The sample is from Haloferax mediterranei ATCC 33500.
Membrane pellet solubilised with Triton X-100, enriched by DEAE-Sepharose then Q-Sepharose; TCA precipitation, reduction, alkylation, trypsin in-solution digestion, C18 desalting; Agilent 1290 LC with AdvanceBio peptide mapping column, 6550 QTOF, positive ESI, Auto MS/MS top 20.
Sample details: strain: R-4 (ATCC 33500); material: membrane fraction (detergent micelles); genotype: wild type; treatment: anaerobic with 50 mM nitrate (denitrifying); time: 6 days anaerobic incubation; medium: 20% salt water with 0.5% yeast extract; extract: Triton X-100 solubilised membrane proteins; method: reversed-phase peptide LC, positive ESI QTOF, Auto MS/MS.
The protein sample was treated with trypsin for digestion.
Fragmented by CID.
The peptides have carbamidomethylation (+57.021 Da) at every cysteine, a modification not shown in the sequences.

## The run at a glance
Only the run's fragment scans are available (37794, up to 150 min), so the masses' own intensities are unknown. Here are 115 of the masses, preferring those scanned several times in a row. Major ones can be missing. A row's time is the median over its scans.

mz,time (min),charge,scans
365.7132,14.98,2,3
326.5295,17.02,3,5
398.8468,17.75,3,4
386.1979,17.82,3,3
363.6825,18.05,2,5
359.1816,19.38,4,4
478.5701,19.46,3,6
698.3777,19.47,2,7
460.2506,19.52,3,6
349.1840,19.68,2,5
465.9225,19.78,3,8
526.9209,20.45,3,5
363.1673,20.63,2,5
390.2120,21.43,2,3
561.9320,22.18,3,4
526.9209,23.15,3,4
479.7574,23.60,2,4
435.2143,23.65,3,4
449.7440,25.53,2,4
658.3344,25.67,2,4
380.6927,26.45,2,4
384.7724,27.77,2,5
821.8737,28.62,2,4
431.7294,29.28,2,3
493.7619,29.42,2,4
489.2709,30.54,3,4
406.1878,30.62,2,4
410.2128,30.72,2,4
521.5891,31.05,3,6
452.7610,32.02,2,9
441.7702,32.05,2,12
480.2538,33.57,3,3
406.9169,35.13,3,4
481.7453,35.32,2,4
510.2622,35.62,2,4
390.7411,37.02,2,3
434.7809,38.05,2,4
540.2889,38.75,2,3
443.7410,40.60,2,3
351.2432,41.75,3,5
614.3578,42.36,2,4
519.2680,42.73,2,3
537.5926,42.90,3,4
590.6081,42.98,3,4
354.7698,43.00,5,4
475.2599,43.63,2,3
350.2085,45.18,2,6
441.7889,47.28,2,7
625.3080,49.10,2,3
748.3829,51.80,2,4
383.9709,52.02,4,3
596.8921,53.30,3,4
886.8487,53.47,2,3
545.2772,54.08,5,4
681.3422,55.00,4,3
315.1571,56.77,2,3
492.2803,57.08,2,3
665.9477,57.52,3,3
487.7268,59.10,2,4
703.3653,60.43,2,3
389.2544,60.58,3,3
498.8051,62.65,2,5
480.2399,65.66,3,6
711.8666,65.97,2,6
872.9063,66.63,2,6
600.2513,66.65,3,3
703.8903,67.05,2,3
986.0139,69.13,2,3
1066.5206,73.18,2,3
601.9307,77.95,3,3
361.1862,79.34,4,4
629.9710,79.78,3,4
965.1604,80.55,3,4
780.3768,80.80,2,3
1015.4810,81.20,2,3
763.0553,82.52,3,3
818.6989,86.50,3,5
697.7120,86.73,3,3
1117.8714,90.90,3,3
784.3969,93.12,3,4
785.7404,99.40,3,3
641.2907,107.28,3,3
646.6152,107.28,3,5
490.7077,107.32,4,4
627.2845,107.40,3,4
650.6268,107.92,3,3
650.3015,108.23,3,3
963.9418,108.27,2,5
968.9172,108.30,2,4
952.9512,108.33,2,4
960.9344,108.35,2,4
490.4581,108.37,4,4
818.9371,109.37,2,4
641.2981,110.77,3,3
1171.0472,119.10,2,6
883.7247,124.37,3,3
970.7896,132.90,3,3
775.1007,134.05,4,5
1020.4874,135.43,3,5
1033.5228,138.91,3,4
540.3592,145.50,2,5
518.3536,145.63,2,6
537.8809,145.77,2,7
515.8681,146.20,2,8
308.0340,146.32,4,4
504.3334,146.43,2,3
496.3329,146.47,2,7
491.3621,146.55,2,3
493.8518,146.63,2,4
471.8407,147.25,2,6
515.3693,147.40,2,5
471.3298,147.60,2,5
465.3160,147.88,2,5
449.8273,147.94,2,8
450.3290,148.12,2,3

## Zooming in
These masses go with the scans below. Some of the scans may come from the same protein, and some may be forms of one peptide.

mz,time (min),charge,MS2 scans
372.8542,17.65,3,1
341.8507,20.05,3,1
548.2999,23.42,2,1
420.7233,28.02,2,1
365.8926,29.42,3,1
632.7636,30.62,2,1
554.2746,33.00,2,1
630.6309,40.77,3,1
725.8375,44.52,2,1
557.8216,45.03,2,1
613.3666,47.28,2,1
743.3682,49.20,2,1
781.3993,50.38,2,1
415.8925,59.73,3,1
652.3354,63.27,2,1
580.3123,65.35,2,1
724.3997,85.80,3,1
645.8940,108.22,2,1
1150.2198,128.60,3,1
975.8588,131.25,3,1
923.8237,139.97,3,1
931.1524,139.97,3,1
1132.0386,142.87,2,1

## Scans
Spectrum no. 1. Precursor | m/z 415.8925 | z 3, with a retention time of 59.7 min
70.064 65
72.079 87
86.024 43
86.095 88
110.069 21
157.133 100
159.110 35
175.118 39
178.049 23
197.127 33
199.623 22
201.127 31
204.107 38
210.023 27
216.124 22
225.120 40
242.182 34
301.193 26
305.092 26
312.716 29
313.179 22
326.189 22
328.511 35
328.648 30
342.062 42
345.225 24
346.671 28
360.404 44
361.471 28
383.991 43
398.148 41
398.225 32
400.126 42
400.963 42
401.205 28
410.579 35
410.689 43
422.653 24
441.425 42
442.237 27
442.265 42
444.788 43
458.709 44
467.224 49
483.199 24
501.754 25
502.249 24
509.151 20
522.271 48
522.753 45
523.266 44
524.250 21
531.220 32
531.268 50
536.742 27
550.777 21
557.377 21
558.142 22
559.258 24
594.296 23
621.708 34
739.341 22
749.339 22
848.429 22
Candidate: not identified

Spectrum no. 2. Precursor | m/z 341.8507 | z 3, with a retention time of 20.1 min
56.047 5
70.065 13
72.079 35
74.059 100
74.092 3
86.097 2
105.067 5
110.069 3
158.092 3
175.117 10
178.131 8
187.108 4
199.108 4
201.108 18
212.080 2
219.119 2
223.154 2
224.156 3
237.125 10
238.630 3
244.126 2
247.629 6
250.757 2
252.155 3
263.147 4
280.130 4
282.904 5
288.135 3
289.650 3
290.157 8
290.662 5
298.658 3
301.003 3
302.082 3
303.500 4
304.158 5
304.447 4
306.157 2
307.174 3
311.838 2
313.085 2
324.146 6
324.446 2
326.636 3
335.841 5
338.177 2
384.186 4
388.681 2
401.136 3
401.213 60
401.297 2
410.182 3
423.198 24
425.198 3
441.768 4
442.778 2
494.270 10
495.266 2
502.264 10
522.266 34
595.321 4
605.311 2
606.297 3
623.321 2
Candidate: HLGDVTPER
Confidence: 0.90
Alternatives: none
Protein: DNA-directed RNA polymerase subunit Rpo7 (rpoE1, I3R623)
Assignments: imm. P at 70.065, imm. V at 72.079, imm. T at 74.059, imm. L/I at 86.097, imm. H at 110.069, y1-NH3 at 158.092, y1 at 175.117, internal TP at 199.108, y3²⁺ at 201.108, a2 at 223.154, b3-H2O at 290.157, y2 at 304.158, precursor-H2O³⁺ at 335.841, y3-NH3 at 384.186, y3 at 401.213, b4 at 423.198, a5 at 494.270, y4 at 502.264, b5 at 522.266, a6 at 595.321, b6-H2O at 605.311, b6 at 623.321

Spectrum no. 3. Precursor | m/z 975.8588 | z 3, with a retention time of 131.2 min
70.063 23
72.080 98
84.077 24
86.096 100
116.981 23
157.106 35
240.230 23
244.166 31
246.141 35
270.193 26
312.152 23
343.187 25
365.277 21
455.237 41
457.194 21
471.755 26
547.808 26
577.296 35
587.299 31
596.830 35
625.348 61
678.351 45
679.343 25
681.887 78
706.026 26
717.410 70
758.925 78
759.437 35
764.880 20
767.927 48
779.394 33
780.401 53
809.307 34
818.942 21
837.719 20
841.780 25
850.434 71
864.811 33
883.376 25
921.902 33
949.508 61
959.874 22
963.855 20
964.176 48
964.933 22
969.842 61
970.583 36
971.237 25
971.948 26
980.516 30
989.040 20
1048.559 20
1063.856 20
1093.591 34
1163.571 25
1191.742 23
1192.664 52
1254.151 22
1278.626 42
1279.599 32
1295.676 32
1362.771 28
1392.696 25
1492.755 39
Candidate: RIPVVDDGGALVGIATLDDVVATTGEMLK
Confidence: 0.99
Alternatives: none
Protein: CBS domain-containing protein (HFX_5231, I3RA03)
Assignments: imm. P at 70.063, imm. V at 72.080, imm. L/I at 86.096, b2 at 270.193, b9²⁺ at 455.237, y5 at 577.296, b12²⁺ at 596.830, b13²⁺ at 625.348, y6 at 678.351, b14²⁺ at 681.887, b15²⁺ at 717.410, b16-H2O²⁺ at 758.925, b16²⁺ at 767.927, y7 at 779.394, y8 at 850.434, y9 at 949.508, precursor-H2O³⁺ at 969.842, b10 at 980.516, b20²⁺ at 989.040, y10 at 1048.559, b11 at 1093.591, b12 at 1192.664, y12 at 1278.626, b14 at 1362.771, y14 at 1492.755

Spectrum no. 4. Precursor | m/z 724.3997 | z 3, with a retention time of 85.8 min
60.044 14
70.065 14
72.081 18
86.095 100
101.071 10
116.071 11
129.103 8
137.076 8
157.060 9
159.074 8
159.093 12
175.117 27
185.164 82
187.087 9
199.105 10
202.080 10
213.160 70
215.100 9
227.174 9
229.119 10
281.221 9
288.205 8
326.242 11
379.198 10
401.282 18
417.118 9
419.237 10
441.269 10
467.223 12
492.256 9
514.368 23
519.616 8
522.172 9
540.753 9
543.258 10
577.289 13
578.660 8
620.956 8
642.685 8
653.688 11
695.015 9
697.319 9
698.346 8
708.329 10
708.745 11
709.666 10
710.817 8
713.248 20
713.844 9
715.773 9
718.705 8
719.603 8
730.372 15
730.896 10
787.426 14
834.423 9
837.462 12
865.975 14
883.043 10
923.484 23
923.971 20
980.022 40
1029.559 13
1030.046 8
Candidate: LVIDGTLDGKDDTSNILILR
Confidence: 0.90
Alternatives: none
Protein: HTH domain-containing protein (HFX_1636, I3R532)
Assignments: imm. S at 60.044, imm. V at 72.081, imm. L/I at 86.095, y1 at 175.117, a2 at 185.164, internal SN at 202.080, b2 at 213.160, internal IL at 227.174, internal ID at 229.119, y2 at 288.205, b3 at 326.242, y3 at 401.282, b4 at 441.269, y4 at 514.368, y18³⁺ at 653.688, y15²⁺ at 837.462, y16²⁺ at 865.975, y17²⁺ at 923.484, y18²⁺ at 980.022, y19²⁺ at 1029.559

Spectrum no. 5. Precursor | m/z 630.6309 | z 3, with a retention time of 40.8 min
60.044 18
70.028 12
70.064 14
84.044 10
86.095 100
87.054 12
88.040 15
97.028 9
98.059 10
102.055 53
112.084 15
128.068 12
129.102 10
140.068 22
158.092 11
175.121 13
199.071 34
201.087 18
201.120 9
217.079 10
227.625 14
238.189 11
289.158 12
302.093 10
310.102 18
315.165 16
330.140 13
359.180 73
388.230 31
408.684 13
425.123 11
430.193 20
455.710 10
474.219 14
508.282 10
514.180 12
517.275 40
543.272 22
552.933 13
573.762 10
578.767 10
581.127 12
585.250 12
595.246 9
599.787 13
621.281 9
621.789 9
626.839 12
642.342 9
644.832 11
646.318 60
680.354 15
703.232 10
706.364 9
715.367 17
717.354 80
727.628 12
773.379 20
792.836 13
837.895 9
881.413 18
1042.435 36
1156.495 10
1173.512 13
Candidate: ESEDAVKGEDIAEEVNR
Confidence: 0.99
Alternatives: none
Protein: HTH domain-containing protein (HFX_1636, I3R532)
Assignments: imm. S at 60.044, imm. E-H2O at 84.044, imm. L/I at 86.095, imm. N at 87.054, imm. D at 88.040, a1 at 102.055, y1-NH3 at 158.092, y1 at 175.121, b2-H2O at 199.071, internal AE at 201.087, b2 at 217.079, y2 at 289.158, internal KGE at 315.165, y6²⁺ at 359.180, y3 at 388.230, b8²⁺ at 408.684, internal KGED at 430.193, b5-H2O at 514.180, y4 at 517.275, y11-NH3²⁺ at 621.789, y5 at 646.318, y13-H2O²⁺ at 706.364, y13²⁺ at 715.367, y6 at 717.354, b15-NH3²⁺ at 792.836, b10-H2O at 1042.435, b11-NH3 at 1156.495, b11 at 1173.512

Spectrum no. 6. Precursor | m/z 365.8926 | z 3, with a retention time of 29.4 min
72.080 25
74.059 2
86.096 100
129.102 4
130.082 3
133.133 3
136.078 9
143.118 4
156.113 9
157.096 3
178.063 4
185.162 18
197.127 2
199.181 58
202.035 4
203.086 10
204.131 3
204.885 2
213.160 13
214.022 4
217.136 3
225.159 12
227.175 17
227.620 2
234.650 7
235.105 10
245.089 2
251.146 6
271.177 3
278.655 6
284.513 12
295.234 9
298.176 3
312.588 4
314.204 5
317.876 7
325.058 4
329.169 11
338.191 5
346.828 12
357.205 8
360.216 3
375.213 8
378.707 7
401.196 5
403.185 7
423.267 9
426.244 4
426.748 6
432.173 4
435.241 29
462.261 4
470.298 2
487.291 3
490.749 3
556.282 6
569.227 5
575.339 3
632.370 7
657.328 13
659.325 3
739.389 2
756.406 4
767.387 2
Candidate: LIIVTHNTGK
Confidence: 0.99
Alternatives: none
Protein: Potassium transporter TrkA (BM92_09025, A0A059TRJ5)
Assignments: imm. V at 72.080, y1²⁺ at 74.059, imm. L/I at 86.096, y1-H2O at 129.102, a2 at 199.181, y2 at 204.131, internal IV at 213.160, b2 at 227.175, internal IVT at 314.204, y6²⁺ at 329.169, precursor-NH3³⁺ at 360.216, y7²⁺ at 378.707, y8-H2O²⁺ at 426.244, y8²⁺ at 435.241, y5 at 556.282, y6 at 657.328, y7 at 756.406

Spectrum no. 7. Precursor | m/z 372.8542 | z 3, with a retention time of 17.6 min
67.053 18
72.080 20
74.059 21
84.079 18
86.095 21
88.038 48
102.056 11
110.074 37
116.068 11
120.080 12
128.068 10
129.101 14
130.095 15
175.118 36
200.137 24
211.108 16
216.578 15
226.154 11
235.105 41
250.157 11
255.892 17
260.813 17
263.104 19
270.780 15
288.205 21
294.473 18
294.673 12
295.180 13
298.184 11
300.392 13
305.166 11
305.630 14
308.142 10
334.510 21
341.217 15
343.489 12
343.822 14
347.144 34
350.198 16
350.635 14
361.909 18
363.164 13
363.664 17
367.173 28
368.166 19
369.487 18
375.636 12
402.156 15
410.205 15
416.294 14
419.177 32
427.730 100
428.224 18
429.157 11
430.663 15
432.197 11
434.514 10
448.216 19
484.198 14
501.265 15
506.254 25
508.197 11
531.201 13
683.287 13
Candidate: DFHEGDKIR
Confidence: 0.99
Alternatives: none
Protein: HTH domain-containing protein (HFX_1636, I3R532)
Assignments: imm. L/I at 86.095, imm. E at 102.056, imm. H at 110.074, imm. F at 120.080, y1 at 175.118, y3-NH3²⁺ at 200.137, a2 at 235.105, b2 at 263.104, y2 at 288.205, y5²⁺ at 294.673, y8³⁺ at 334.510, y6-H2O²⁺ at 350.198, precursor-NH3³⁺ at 367.173, y3 at 416.294, y7²⁺ at 427.730, y8²⁺ at 501.265

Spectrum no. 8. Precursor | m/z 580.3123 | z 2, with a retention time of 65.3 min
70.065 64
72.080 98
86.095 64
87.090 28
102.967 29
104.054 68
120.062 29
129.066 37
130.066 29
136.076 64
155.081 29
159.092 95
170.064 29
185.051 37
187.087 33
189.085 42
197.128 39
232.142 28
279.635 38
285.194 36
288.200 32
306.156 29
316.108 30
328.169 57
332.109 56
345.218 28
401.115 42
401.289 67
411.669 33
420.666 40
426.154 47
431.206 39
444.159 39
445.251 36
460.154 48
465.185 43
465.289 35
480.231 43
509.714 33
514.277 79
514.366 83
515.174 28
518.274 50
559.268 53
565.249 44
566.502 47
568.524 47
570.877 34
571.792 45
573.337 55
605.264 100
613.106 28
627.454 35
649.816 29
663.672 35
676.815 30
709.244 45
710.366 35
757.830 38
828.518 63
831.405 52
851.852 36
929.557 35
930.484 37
Compared with scan 4, this peptide measures about 1011.57 Da lighter. Recurring here: scan 4's y2, y3 and y4.
Candidate: DDTSNILILR
Confidence: 0.90
Alternatives: none
Protein: HTH domain-containing protein (HFX_1636, I3R532)
Assignments: imm. L/I at 86.095, y2 at 288.200, b3 at 332.109, y3 at 401.289, y8²⁺ at 465.289, y4 at 514.366, b5-H2O at 515.174, precursor-NH3²⁺ at 571.792, y5 at 627.454, y7 at 828.518, y8 at 929.557

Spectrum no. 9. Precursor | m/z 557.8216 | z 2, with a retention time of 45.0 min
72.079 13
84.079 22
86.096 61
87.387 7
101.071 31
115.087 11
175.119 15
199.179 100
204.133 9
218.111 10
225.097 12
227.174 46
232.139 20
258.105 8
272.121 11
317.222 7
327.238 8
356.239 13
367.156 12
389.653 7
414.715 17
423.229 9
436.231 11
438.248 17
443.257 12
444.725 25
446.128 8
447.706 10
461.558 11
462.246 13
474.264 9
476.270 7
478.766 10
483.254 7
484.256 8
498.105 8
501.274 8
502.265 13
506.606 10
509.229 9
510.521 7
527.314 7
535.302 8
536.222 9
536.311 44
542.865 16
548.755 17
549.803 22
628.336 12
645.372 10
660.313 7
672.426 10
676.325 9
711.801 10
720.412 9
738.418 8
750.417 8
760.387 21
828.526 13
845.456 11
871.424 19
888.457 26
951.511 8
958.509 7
Candidate: LLQDK[Carbamyl]LEGR
Confidence: 0.85
Alternatives: none
Protein: DNA-directed RNA polymerase subunit Rpo7 (rpoE1, I3R623)
Assignments: imm. L/I at 86.096, imm. Q at 101.071, y1 at 175.119, a2 at 199.179, b2 at 227.174, y2 at 232.139, a3 at 327.238, y7²⁺ at 444.725, b8-NH3²⁺ at 462.246, y4 at 474.264, y8²⁺ at 501.274, y5-NH3 at 628.336, y5 at 645.372, y6 at 760.387, y7-NH3 at 871.424, y7 at 888.457

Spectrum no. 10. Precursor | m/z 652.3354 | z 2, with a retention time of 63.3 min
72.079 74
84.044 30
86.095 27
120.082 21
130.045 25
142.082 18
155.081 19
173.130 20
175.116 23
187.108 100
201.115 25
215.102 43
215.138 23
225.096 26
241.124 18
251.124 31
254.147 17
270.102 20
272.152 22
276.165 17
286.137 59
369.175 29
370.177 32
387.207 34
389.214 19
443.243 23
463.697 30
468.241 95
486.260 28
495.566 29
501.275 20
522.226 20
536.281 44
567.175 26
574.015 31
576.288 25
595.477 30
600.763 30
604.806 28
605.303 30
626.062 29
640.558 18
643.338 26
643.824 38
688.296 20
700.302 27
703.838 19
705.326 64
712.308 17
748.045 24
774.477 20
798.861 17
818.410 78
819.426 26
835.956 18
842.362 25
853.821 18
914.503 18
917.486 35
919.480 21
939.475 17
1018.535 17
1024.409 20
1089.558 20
Candidate: DVATVIEWQSR
Confidence: 0.99
Alternatives: none
Protein: CBS domain-containing protein (HFX_5231, I3RA03)
Assignments: imm. V at 72.079, imm. E-H2O at 84.044, imm. L/I at 86.095, y1 at 175.116, a2 at 187.108, b2 at 215.102, b3 at 286.137, b4-H2O at 369.175, b5-H2O at 468.241, b5 at 486.260, y9-H2O²⁺ at 536.281, y4 at 576.288, precursor-H2O²⁺ at 643.338, precursor-NH3²⁺ at 643.824, y5-NH3 at 688.296, y5 at 705.326, y6 at 818.410, y7 at 917.486, y8 at 1018.535, y9 at 1089.558

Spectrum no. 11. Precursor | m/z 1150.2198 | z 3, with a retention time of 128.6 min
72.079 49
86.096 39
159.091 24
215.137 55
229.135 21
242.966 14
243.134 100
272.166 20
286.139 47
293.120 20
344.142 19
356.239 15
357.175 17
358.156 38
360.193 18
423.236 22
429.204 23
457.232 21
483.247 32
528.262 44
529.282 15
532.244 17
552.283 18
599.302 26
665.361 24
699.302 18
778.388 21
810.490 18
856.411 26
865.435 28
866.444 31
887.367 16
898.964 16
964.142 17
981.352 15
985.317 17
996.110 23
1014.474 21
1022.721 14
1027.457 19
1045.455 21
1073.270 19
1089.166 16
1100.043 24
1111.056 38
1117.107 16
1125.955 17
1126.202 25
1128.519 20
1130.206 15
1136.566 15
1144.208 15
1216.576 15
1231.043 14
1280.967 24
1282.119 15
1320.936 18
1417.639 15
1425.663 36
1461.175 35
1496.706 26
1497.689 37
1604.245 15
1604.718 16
Candidate: IEDVAAGDDIDDLRADIDDLNETVAELETFR
Confidence: 0.90
Alternatives: none
Protein: Uncharacterized protein (HFX_1713, I3R5A9)
Assignments: imm. V at 72.079, imm. L/I at 86.096, a2 at 215.137, b2 at 243.134, internal DVA at 286.139, internal EDV at 344.142, internal LNE at 357.175, b3 at 358.156, y3 at 423.236, b4 at 457.232, b5 at 528.262, y4 at 552.283, b6 at 599.302, y5 at 665.361, y7 at 865.435, b19²⁺ at 1014.474, precursor-H2O³⁺ at 1144.208, y21-H2O²⁺ at 1216.576, y22²⁺ at 1282.119, y25²⁺ at 1425.663, y26²⁺ at 1461.175, y27²⁺ at 1496.706

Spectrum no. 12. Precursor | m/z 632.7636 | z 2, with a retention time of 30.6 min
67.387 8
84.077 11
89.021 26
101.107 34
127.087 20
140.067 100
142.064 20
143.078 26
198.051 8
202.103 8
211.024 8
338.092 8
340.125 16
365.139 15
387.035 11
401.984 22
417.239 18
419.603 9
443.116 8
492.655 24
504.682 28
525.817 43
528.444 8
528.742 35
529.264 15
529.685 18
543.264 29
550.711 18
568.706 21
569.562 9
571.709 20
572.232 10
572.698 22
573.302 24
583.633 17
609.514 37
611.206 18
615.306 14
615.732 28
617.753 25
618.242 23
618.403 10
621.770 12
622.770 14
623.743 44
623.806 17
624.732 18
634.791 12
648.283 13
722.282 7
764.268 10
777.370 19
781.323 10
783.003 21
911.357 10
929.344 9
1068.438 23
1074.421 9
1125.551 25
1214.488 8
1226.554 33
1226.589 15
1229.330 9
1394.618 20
Candidate: no confident match

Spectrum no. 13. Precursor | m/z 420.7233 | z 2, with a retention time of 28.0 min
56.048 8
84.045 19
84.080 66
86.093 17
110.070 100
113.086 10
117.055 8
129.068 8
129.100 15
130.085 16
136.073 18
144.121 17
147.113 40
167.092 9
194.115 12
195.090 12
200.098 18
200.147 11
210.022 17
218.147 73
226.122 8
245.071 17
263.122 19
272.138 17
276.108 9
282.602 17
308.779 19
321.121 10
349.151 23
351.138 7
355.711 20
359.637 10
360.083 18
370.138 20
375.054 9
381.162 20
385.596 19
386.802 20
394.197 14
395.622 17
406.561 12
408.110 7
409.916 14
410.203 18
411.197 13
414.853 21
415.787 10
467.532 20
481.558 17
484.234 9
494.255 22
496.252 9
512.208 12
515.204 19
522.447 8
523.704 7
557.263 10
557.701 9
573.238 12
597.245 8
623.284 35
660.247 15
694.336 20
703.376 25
Candidate: HGWLEAK
Confidence: 0.99
Alternatives: none
Protein: DNA-directed RNA polymerase subunit Rpo7 (rpoE1, I3R623)
Assignments: imm. E-H2O at 84.045, imm. K-NH3 at 84.080, imm. H at 110.070, y1-NH3 at 130.085, y1 at 147.113, a2 at 167.092, b2 at 195.090, y2 at 218.147, b3 at 381.162, b4 at 494.255, b5 at 623.284, b6 at 694.336, y6 at 703.376

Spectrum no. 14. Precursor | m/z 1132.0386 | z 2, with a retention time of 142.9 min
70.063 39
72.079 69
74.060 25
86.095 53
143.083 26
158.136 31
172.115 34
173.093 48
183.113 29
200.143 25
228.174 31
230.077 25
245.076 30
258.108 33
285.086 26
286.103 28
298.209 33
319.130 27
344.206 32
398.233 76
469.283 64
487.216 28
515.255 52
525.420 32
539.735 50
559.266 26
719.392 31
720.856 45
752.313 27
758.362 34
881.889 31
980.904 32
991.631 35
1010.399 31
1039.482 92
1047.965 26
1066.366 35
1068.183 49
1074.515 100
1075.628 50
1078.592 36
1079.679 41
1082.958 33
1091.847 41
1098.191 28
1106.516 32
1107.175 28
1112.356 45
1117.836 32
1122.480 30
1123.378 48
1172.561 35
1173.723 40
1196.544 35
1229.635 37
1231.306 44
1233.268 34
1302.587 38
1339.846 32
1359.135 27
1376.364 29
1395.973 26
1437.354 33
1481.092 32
Candidate: unassigned

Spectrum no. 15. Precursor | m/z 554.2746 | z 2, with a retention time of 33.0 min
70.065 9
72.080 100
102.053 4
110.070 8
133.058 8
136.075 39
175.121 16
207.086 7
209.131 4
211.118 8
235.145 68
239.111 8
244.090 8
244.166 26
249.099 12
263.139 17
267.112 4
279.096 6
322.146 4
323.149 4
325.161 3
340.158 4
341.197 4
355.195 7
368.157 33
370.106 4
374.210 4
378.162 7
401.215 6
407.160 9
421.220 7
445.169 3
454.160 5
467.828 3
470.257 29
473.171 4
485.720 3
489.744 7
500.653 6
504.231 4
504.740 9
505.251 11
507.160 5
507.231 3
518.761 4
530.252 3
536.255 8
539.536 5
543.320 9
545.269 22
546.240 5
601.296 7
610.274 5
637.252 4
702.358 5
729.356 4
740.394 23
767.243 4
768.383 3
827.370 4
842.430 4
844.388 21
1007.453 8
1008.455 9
Candidate: [Acetyl]-SHTPELPER
Confidence: 0.98
Alternatives: none
Protein: Small CPxCG-related zinc finger protein (BM92_06010, A0A059TL27)
Assignments: imm. P at 70.065, imm. H at 110.070, y1 at 175.121, a2 at 239.111, b2-H2O at 249.099, b2 at 267.112, a3 at 340.158, b3 at 368.157, y3 at 401.215, y7²⁺ at 421.220, precursor-H2O²⁺ at 545.269, y6 at 740.394

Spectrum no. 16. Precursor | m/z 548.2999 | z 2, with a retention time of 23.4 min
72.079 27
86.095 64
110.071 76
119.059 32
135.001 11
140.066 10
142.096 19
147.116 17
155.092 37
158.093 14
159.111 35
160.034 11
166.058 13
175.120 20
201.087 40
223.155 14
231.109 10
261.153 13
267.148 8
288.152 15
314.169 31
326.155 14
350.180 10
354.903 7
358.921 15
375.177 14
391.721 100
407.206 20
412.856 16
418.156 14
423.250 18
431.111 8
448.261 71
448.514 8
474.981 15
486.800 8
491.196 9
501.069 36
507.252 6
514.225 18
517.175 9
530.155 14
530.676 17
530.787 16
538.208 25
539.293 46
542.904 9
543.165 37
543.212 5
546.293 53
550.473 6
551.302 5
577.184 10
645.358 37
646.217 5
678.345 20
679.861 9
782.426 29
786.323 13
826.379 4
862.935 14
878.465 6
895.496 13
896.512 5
Candidate: AEIHVQGSVR
Confidence: 0.99
Alternatives: none
Protein: HTH domain-containing protein (HFX_1636, I3R532)
Assignments: imm. V at 72.079, imm. L/I at 86.095, imm. H at 110.071, y1-NH3 at 158.093, y1 at 175.120, b2 at 201.087, b3 at 314.169, y7²⁺ at 391.721, y8²⁺ at 448.261, precursor-H2O²⁺ at 539.293, y5 at 546.293, y6 at 645.358, b6 at 678.345, y7 at 782.426, y8 at 895.496

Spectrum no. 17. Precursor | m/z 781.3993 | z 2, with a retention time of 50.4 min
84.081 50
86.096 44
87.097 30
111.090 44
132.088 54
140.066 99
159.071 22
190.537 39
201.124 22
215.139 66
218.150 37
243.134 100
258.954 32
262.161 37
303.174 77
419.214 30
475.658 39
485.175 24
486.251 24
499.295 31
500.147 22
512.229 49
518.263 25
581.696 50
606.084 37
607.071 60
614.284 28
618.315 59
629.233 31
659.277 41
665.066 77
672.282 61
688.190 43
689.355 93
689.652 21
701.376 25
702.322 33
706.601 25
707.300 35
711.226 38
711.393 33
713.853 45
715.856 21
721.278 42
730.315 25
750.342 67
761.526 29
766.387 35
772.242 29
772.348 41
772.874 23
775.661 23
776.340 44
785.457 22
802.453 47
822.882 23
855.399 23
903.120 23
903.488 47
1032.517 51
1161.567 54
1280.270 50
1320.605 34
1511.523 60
Candidate: LESAEETIATVDQR
Confidence: 0.90
Alternatives: none
Protein: Uncharacterized protein (HFX_1713, I3R5A9)
Assignments: imm. L/I at 86.096, a2 at 215.139, b2 at 243.134, y2 at 303.174, b5-H2O at 512.229, y5 at 618.315, b6 at 659.277, y6 at 689.355, precursor-NH3²⁺ at 772.874, y7 at 802.453, b8-H2O at 855.399, y8 at 903.488, y9 at 1032.517, y10 at 1161.567

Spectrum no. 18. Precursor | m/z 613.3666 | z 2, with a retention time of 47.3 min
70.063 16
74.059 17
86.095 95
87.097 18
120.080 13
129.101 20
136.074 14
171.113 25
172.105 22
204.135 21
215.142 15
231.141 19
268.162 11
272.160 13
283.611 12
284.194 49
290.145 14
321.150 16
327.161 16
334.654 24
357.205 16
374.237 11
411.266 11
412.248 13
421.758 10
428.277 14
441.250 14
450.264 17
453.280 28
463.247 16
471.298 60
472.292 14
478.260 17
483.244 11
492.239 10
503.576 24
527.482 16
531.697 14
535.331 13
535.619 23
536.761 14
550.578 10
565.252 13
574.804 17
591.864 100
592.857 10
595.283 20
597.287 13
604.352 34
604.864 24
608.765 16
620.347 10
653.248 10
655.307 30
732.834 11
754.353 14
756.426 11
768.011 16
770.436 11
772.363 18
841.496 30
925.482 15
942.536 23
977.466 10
Candidate: IGLTAK[Carbamyl]QPGLGK
Confidence: 0.90
Alternatives: none
Protein: DNA-directed RNA polymerase subunit Rpo7 (rpoE1, I3R623)
Assignments: imm. P at 70.063, imm. T at 74.059, imm. L/I at 86.095, imm. L/I M+1 at 87.097, y1-H2O at 129.101, b2 at 171.113, y2 at 204.135, internal GLT at 272.160, b3 at 284.194, y4 at 374.237, y5 at 471.298, precursor-H2O²⁺ at 604.352, precursor-NH3²⁺ at 604.864, y8 at 841.496, y9 at 942.536

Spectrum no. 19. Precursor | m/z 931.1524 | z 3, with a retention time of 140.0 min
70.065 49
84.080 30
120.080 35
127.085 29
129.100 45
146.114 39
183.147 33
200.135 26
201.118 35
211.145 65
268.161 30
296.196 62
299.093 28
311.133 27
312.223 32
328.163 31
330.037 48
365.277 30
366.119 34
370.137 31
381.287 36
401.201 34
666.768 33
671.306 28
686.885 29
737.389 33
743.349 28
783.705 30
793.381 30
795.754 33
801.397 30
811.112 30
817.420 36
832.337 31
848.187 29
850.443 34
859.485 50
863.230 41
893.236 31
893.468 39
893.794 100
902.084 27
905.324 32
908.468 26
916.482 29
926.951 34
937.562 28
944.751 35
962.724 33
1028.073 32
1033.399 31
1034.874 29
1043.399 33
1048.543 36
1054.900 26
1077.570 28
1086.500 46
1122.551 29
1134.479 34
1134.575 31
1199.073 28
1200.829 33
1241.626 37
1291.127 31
Candidate: no peptide assigned

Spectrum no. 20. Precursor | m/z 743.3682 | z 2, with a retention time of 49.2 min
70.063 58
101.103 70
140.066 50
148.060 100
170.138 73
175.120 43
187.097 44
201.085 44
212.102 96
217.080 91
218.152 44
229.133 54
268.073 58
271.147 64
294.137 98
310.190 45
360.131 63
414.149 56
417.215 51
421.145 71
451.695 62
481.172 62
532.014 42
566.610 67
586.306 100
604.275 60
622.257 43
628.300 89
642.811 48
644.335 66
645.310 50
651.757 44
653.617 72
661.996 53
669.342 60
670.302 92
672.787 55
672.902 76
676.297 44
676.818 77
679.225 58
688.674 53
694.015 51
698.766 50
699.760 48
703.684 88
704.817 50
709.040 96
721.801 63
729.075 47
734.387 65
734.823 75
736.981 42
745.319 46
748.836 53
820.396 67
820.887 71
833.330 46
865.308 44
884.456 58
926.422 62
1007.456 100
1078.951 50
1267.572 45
Candidate: unknown

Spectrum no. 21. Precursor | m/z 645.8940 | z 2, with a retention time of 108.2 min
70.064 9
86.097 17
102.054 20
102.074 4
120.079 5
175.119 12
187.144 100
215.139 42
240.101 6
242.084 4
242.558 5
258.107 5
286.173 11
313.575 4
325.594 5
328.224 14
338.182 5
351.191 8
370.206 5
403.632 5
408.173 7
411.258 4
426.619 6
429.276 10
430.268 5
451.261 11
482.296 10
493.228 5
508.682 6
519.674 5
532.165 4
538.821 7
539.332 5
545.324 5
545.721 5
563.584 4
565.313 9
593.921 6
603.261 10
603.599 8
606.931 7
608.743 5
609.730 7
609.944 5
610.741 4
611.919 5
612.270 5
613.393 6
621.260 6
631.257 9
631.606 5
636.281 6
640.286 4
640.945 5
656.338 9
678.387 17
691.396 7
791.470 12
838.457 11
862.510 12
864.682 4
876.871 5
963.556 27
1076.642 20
Candidate: TILTALINLYR
Confidence: 0.99
Alternatives: none
Protein: HTH domain-containing protein (HFX_1636, I3R532)
Assignments: imm. L/I at 86.097, y1 at 175.119, a2 at 187.144, b2 at 215.139, internal LTA at 286.173, b3 at 328.224, y2 at 338.182, b4-H2O at 411.258, b4 at 429.276, y3 at 451.261, b5-H2O at 482.296, y9²⁺ at 538.821, y4 at 565.313, b6 at 613.393, y5 at 678.387, y6 at 791.470, y7 at 862.510, y8 at 963.556, y9 at 1076.642

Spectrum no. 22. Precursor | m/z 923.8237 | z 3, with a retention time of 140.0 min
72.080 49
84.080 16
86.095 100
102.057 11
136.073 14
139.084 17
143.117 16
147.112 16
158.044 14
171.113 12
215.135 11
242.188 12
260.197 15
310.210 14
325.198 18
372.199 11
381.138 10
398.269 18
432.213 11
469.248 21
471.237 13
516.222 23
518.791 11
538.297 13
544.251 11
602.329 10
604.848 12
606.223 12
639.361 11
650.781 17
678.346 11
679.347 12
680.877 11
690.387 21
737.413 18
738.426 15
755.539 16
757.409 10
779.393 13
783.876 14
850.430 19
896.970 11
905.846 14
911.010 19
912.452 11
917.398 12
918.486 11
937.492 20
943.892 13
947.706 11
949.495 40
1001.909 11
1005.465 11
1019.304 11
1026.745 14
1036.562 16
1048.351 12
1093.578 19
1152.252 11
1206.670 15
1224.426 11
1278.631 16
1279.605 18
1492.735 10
Compared with scan 3, this peptide measures about 156.11 Da lighter. Shared peaks include that scan's y6, y7, y8, y9, y12 and y14. Moved by the same mass: that scan's b11 to 937.492 (b10 here), b12 to 1036.562 (b11 here), b14 to 1206.670 (b13 here).
Candidate: IPVVDDGGALVGIATLDDVVATTGEMLK
Confidence: 0.90
Alternatives: none
Protein: CBS domain-containing protein (HFX_5231, I3RA03)
Assignments: imm. V at 72.080, imm. K-NH3 at 84.080, imm. L/I at 86.095, y1 at 147.112, y2 at 260.197, b3 at 310.210, y6 at 678.346, y7 at 779.393, y8 at 850.430, b10 at 937.492, y9 at 949.495, b11 at 1036.562, b12 at 1093.578, b13 at 1206.670, y12 at 1278.631, y14 at 1492.735

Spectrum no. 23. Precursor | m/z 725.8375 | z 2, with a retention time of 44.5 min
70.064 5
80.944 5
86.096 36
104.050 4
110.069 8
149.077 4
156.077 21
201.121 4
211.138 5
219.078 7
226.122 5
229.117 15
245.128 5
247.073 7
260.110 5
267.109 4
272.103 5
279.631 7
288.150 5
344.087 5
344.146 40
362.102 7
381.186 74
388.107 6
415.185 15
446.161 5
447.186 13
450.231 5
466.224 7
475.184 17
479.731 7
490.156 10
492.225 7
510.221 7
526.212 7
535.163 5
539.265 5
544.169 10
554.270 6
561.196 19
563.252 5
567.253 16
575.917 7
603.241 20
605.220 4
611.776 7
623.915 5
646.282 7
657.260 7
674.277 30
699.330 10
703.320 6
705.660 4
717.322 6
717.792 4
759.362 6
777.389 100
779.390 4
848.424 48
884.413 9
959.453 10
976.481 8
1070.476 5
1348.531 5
Candidate: IDDMQAPIGEPQH
Confidence: 0.99
Alternatives: none
Protein: HTH domain-containing protein (HFX_1636, I3R532)
Assignments: imm. P at 70.064, imm. L/I at 86.096, imm. M at 104.050, imm. H at 110.069, y1 at 156.077, a2 at 201.121, internal DM-CO at 219.078, b2 at 229.117, internal DM at 247.073, y2-NH3 at 267.109, b3 at 344.146, internal DDM at 362.102, y3 at 381.186, a4 at 447.186, b4 at 475.184, y9-H2O²⁺ at 479.731, internal DDMQ at 490.156, y4-H2O at 492.225, y4 at 510.221, y10²⁺ at 554.270, y5 at 567.253, b5 at 603.241, y11²⁺ at 611.776, a6 at 646.282, b6-NH3 at 657.260, b6 at 674.277, precursor-NH3²⁺ at 717.322, y7 at 777.389, y8 at 848.424, b8 at 884.413, y9-NH3 at 959.453, y9 at 976.481, b10 at 1070.476

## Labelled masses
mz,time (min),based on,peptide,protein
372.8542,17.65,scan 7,DFHEGDKIR,HTH domain-containing protein (I3R532)
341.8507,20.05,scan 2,HLGDVTPER,rpoE1
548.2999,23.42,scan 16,AEIHVQGSVR,HTH domain-containing protein (I3R532)
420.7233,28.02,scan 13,HGWLEAK,rpoE1
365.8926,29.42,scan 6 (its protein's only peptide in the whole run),LIIVTHNTGK,Potassium transporter TrkA (A0A059TRJ5) (rests on one peptide)
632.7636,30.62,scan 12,unassigned,-
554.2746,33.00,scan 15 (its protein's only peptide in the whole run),[Acetyl]-SHTPELPER,Small CPxCG-related zinc finger protein (A0A059TL27) (rests on one peptide)
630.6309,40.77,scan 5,ESEDAVKGEDIAEEVNR,HTH domain-containing protein (I3R532)
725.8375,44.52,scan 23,IDDMQAPIGEPQH,HTH domain-containing protein (I3R532)
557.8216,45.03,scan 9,LLQDK[Carbamyl]LEGR,rpoE1
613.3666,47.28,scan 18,IGLTAK[Carbamyl]QPGLGK,rpoE1
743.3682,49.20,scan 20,unassigned,-
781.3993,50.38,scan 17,LESAEETIATVDQR,Uncharacterized protein (I3R5A9)
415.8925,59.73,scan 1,unassigned,-
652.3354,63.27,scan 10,DVATVIEWQSR,CBS domain-containing protein (I3RA03)
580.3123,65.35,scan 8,DDTSNILILR,HTH domain-containing protein (I3R532)
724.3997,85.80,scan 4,LVIDGTLDGKDDTSNILILR,HTH domain-containing protein (I3R532)
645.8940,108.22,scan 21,TILTALINLYR,HTH domain-containing protein (I3R532)
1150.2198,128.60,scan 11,IEDVAAGDDIDDLRADIDDLNETVAELETFR,Uncharacterized protein (I3R5A9)
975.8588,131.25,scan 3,RIPVVDDGGALVGIATLDDVVATTGEMLK,CBS domain-containing protein (I3RA03)
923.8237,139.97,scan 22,IPVVDDGGALVGIATLDDVVATTGEMLK,CBS domain-containing protein (I3RA03)
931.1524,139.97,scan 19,unassigned,-
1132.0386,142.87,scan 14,unassigned,-

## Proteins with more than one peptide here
- Scans 2, 9, 13 and 18: 4 peptides of DNA-directed RNA polymerase subunit Rpo7 (rpoE1, I3R623). These scans cover residues 17-25, 29-37 and 161-179 of its 190 residues.
- Scans 3, 10 and 22: 3 peptides of CBS domain-containing protein (HFX_5231, I3RA03). These scans cover residues 97-136 of its 142 residues.
- Scans 4, 5, 7, 8, 16, 21 and 23: 7 peptides of HTH domain-containing protein (HFX_1636, I3R532). These scans cover residues 12-39, 118-136 and 145-177 of its 177 residues.
- Scans 11 and 17: 2 peptides of Uncharacterized protein (HFX_1713, I3R5A9). These scans cover residues 454-467 and 647-677 of its 695 residues.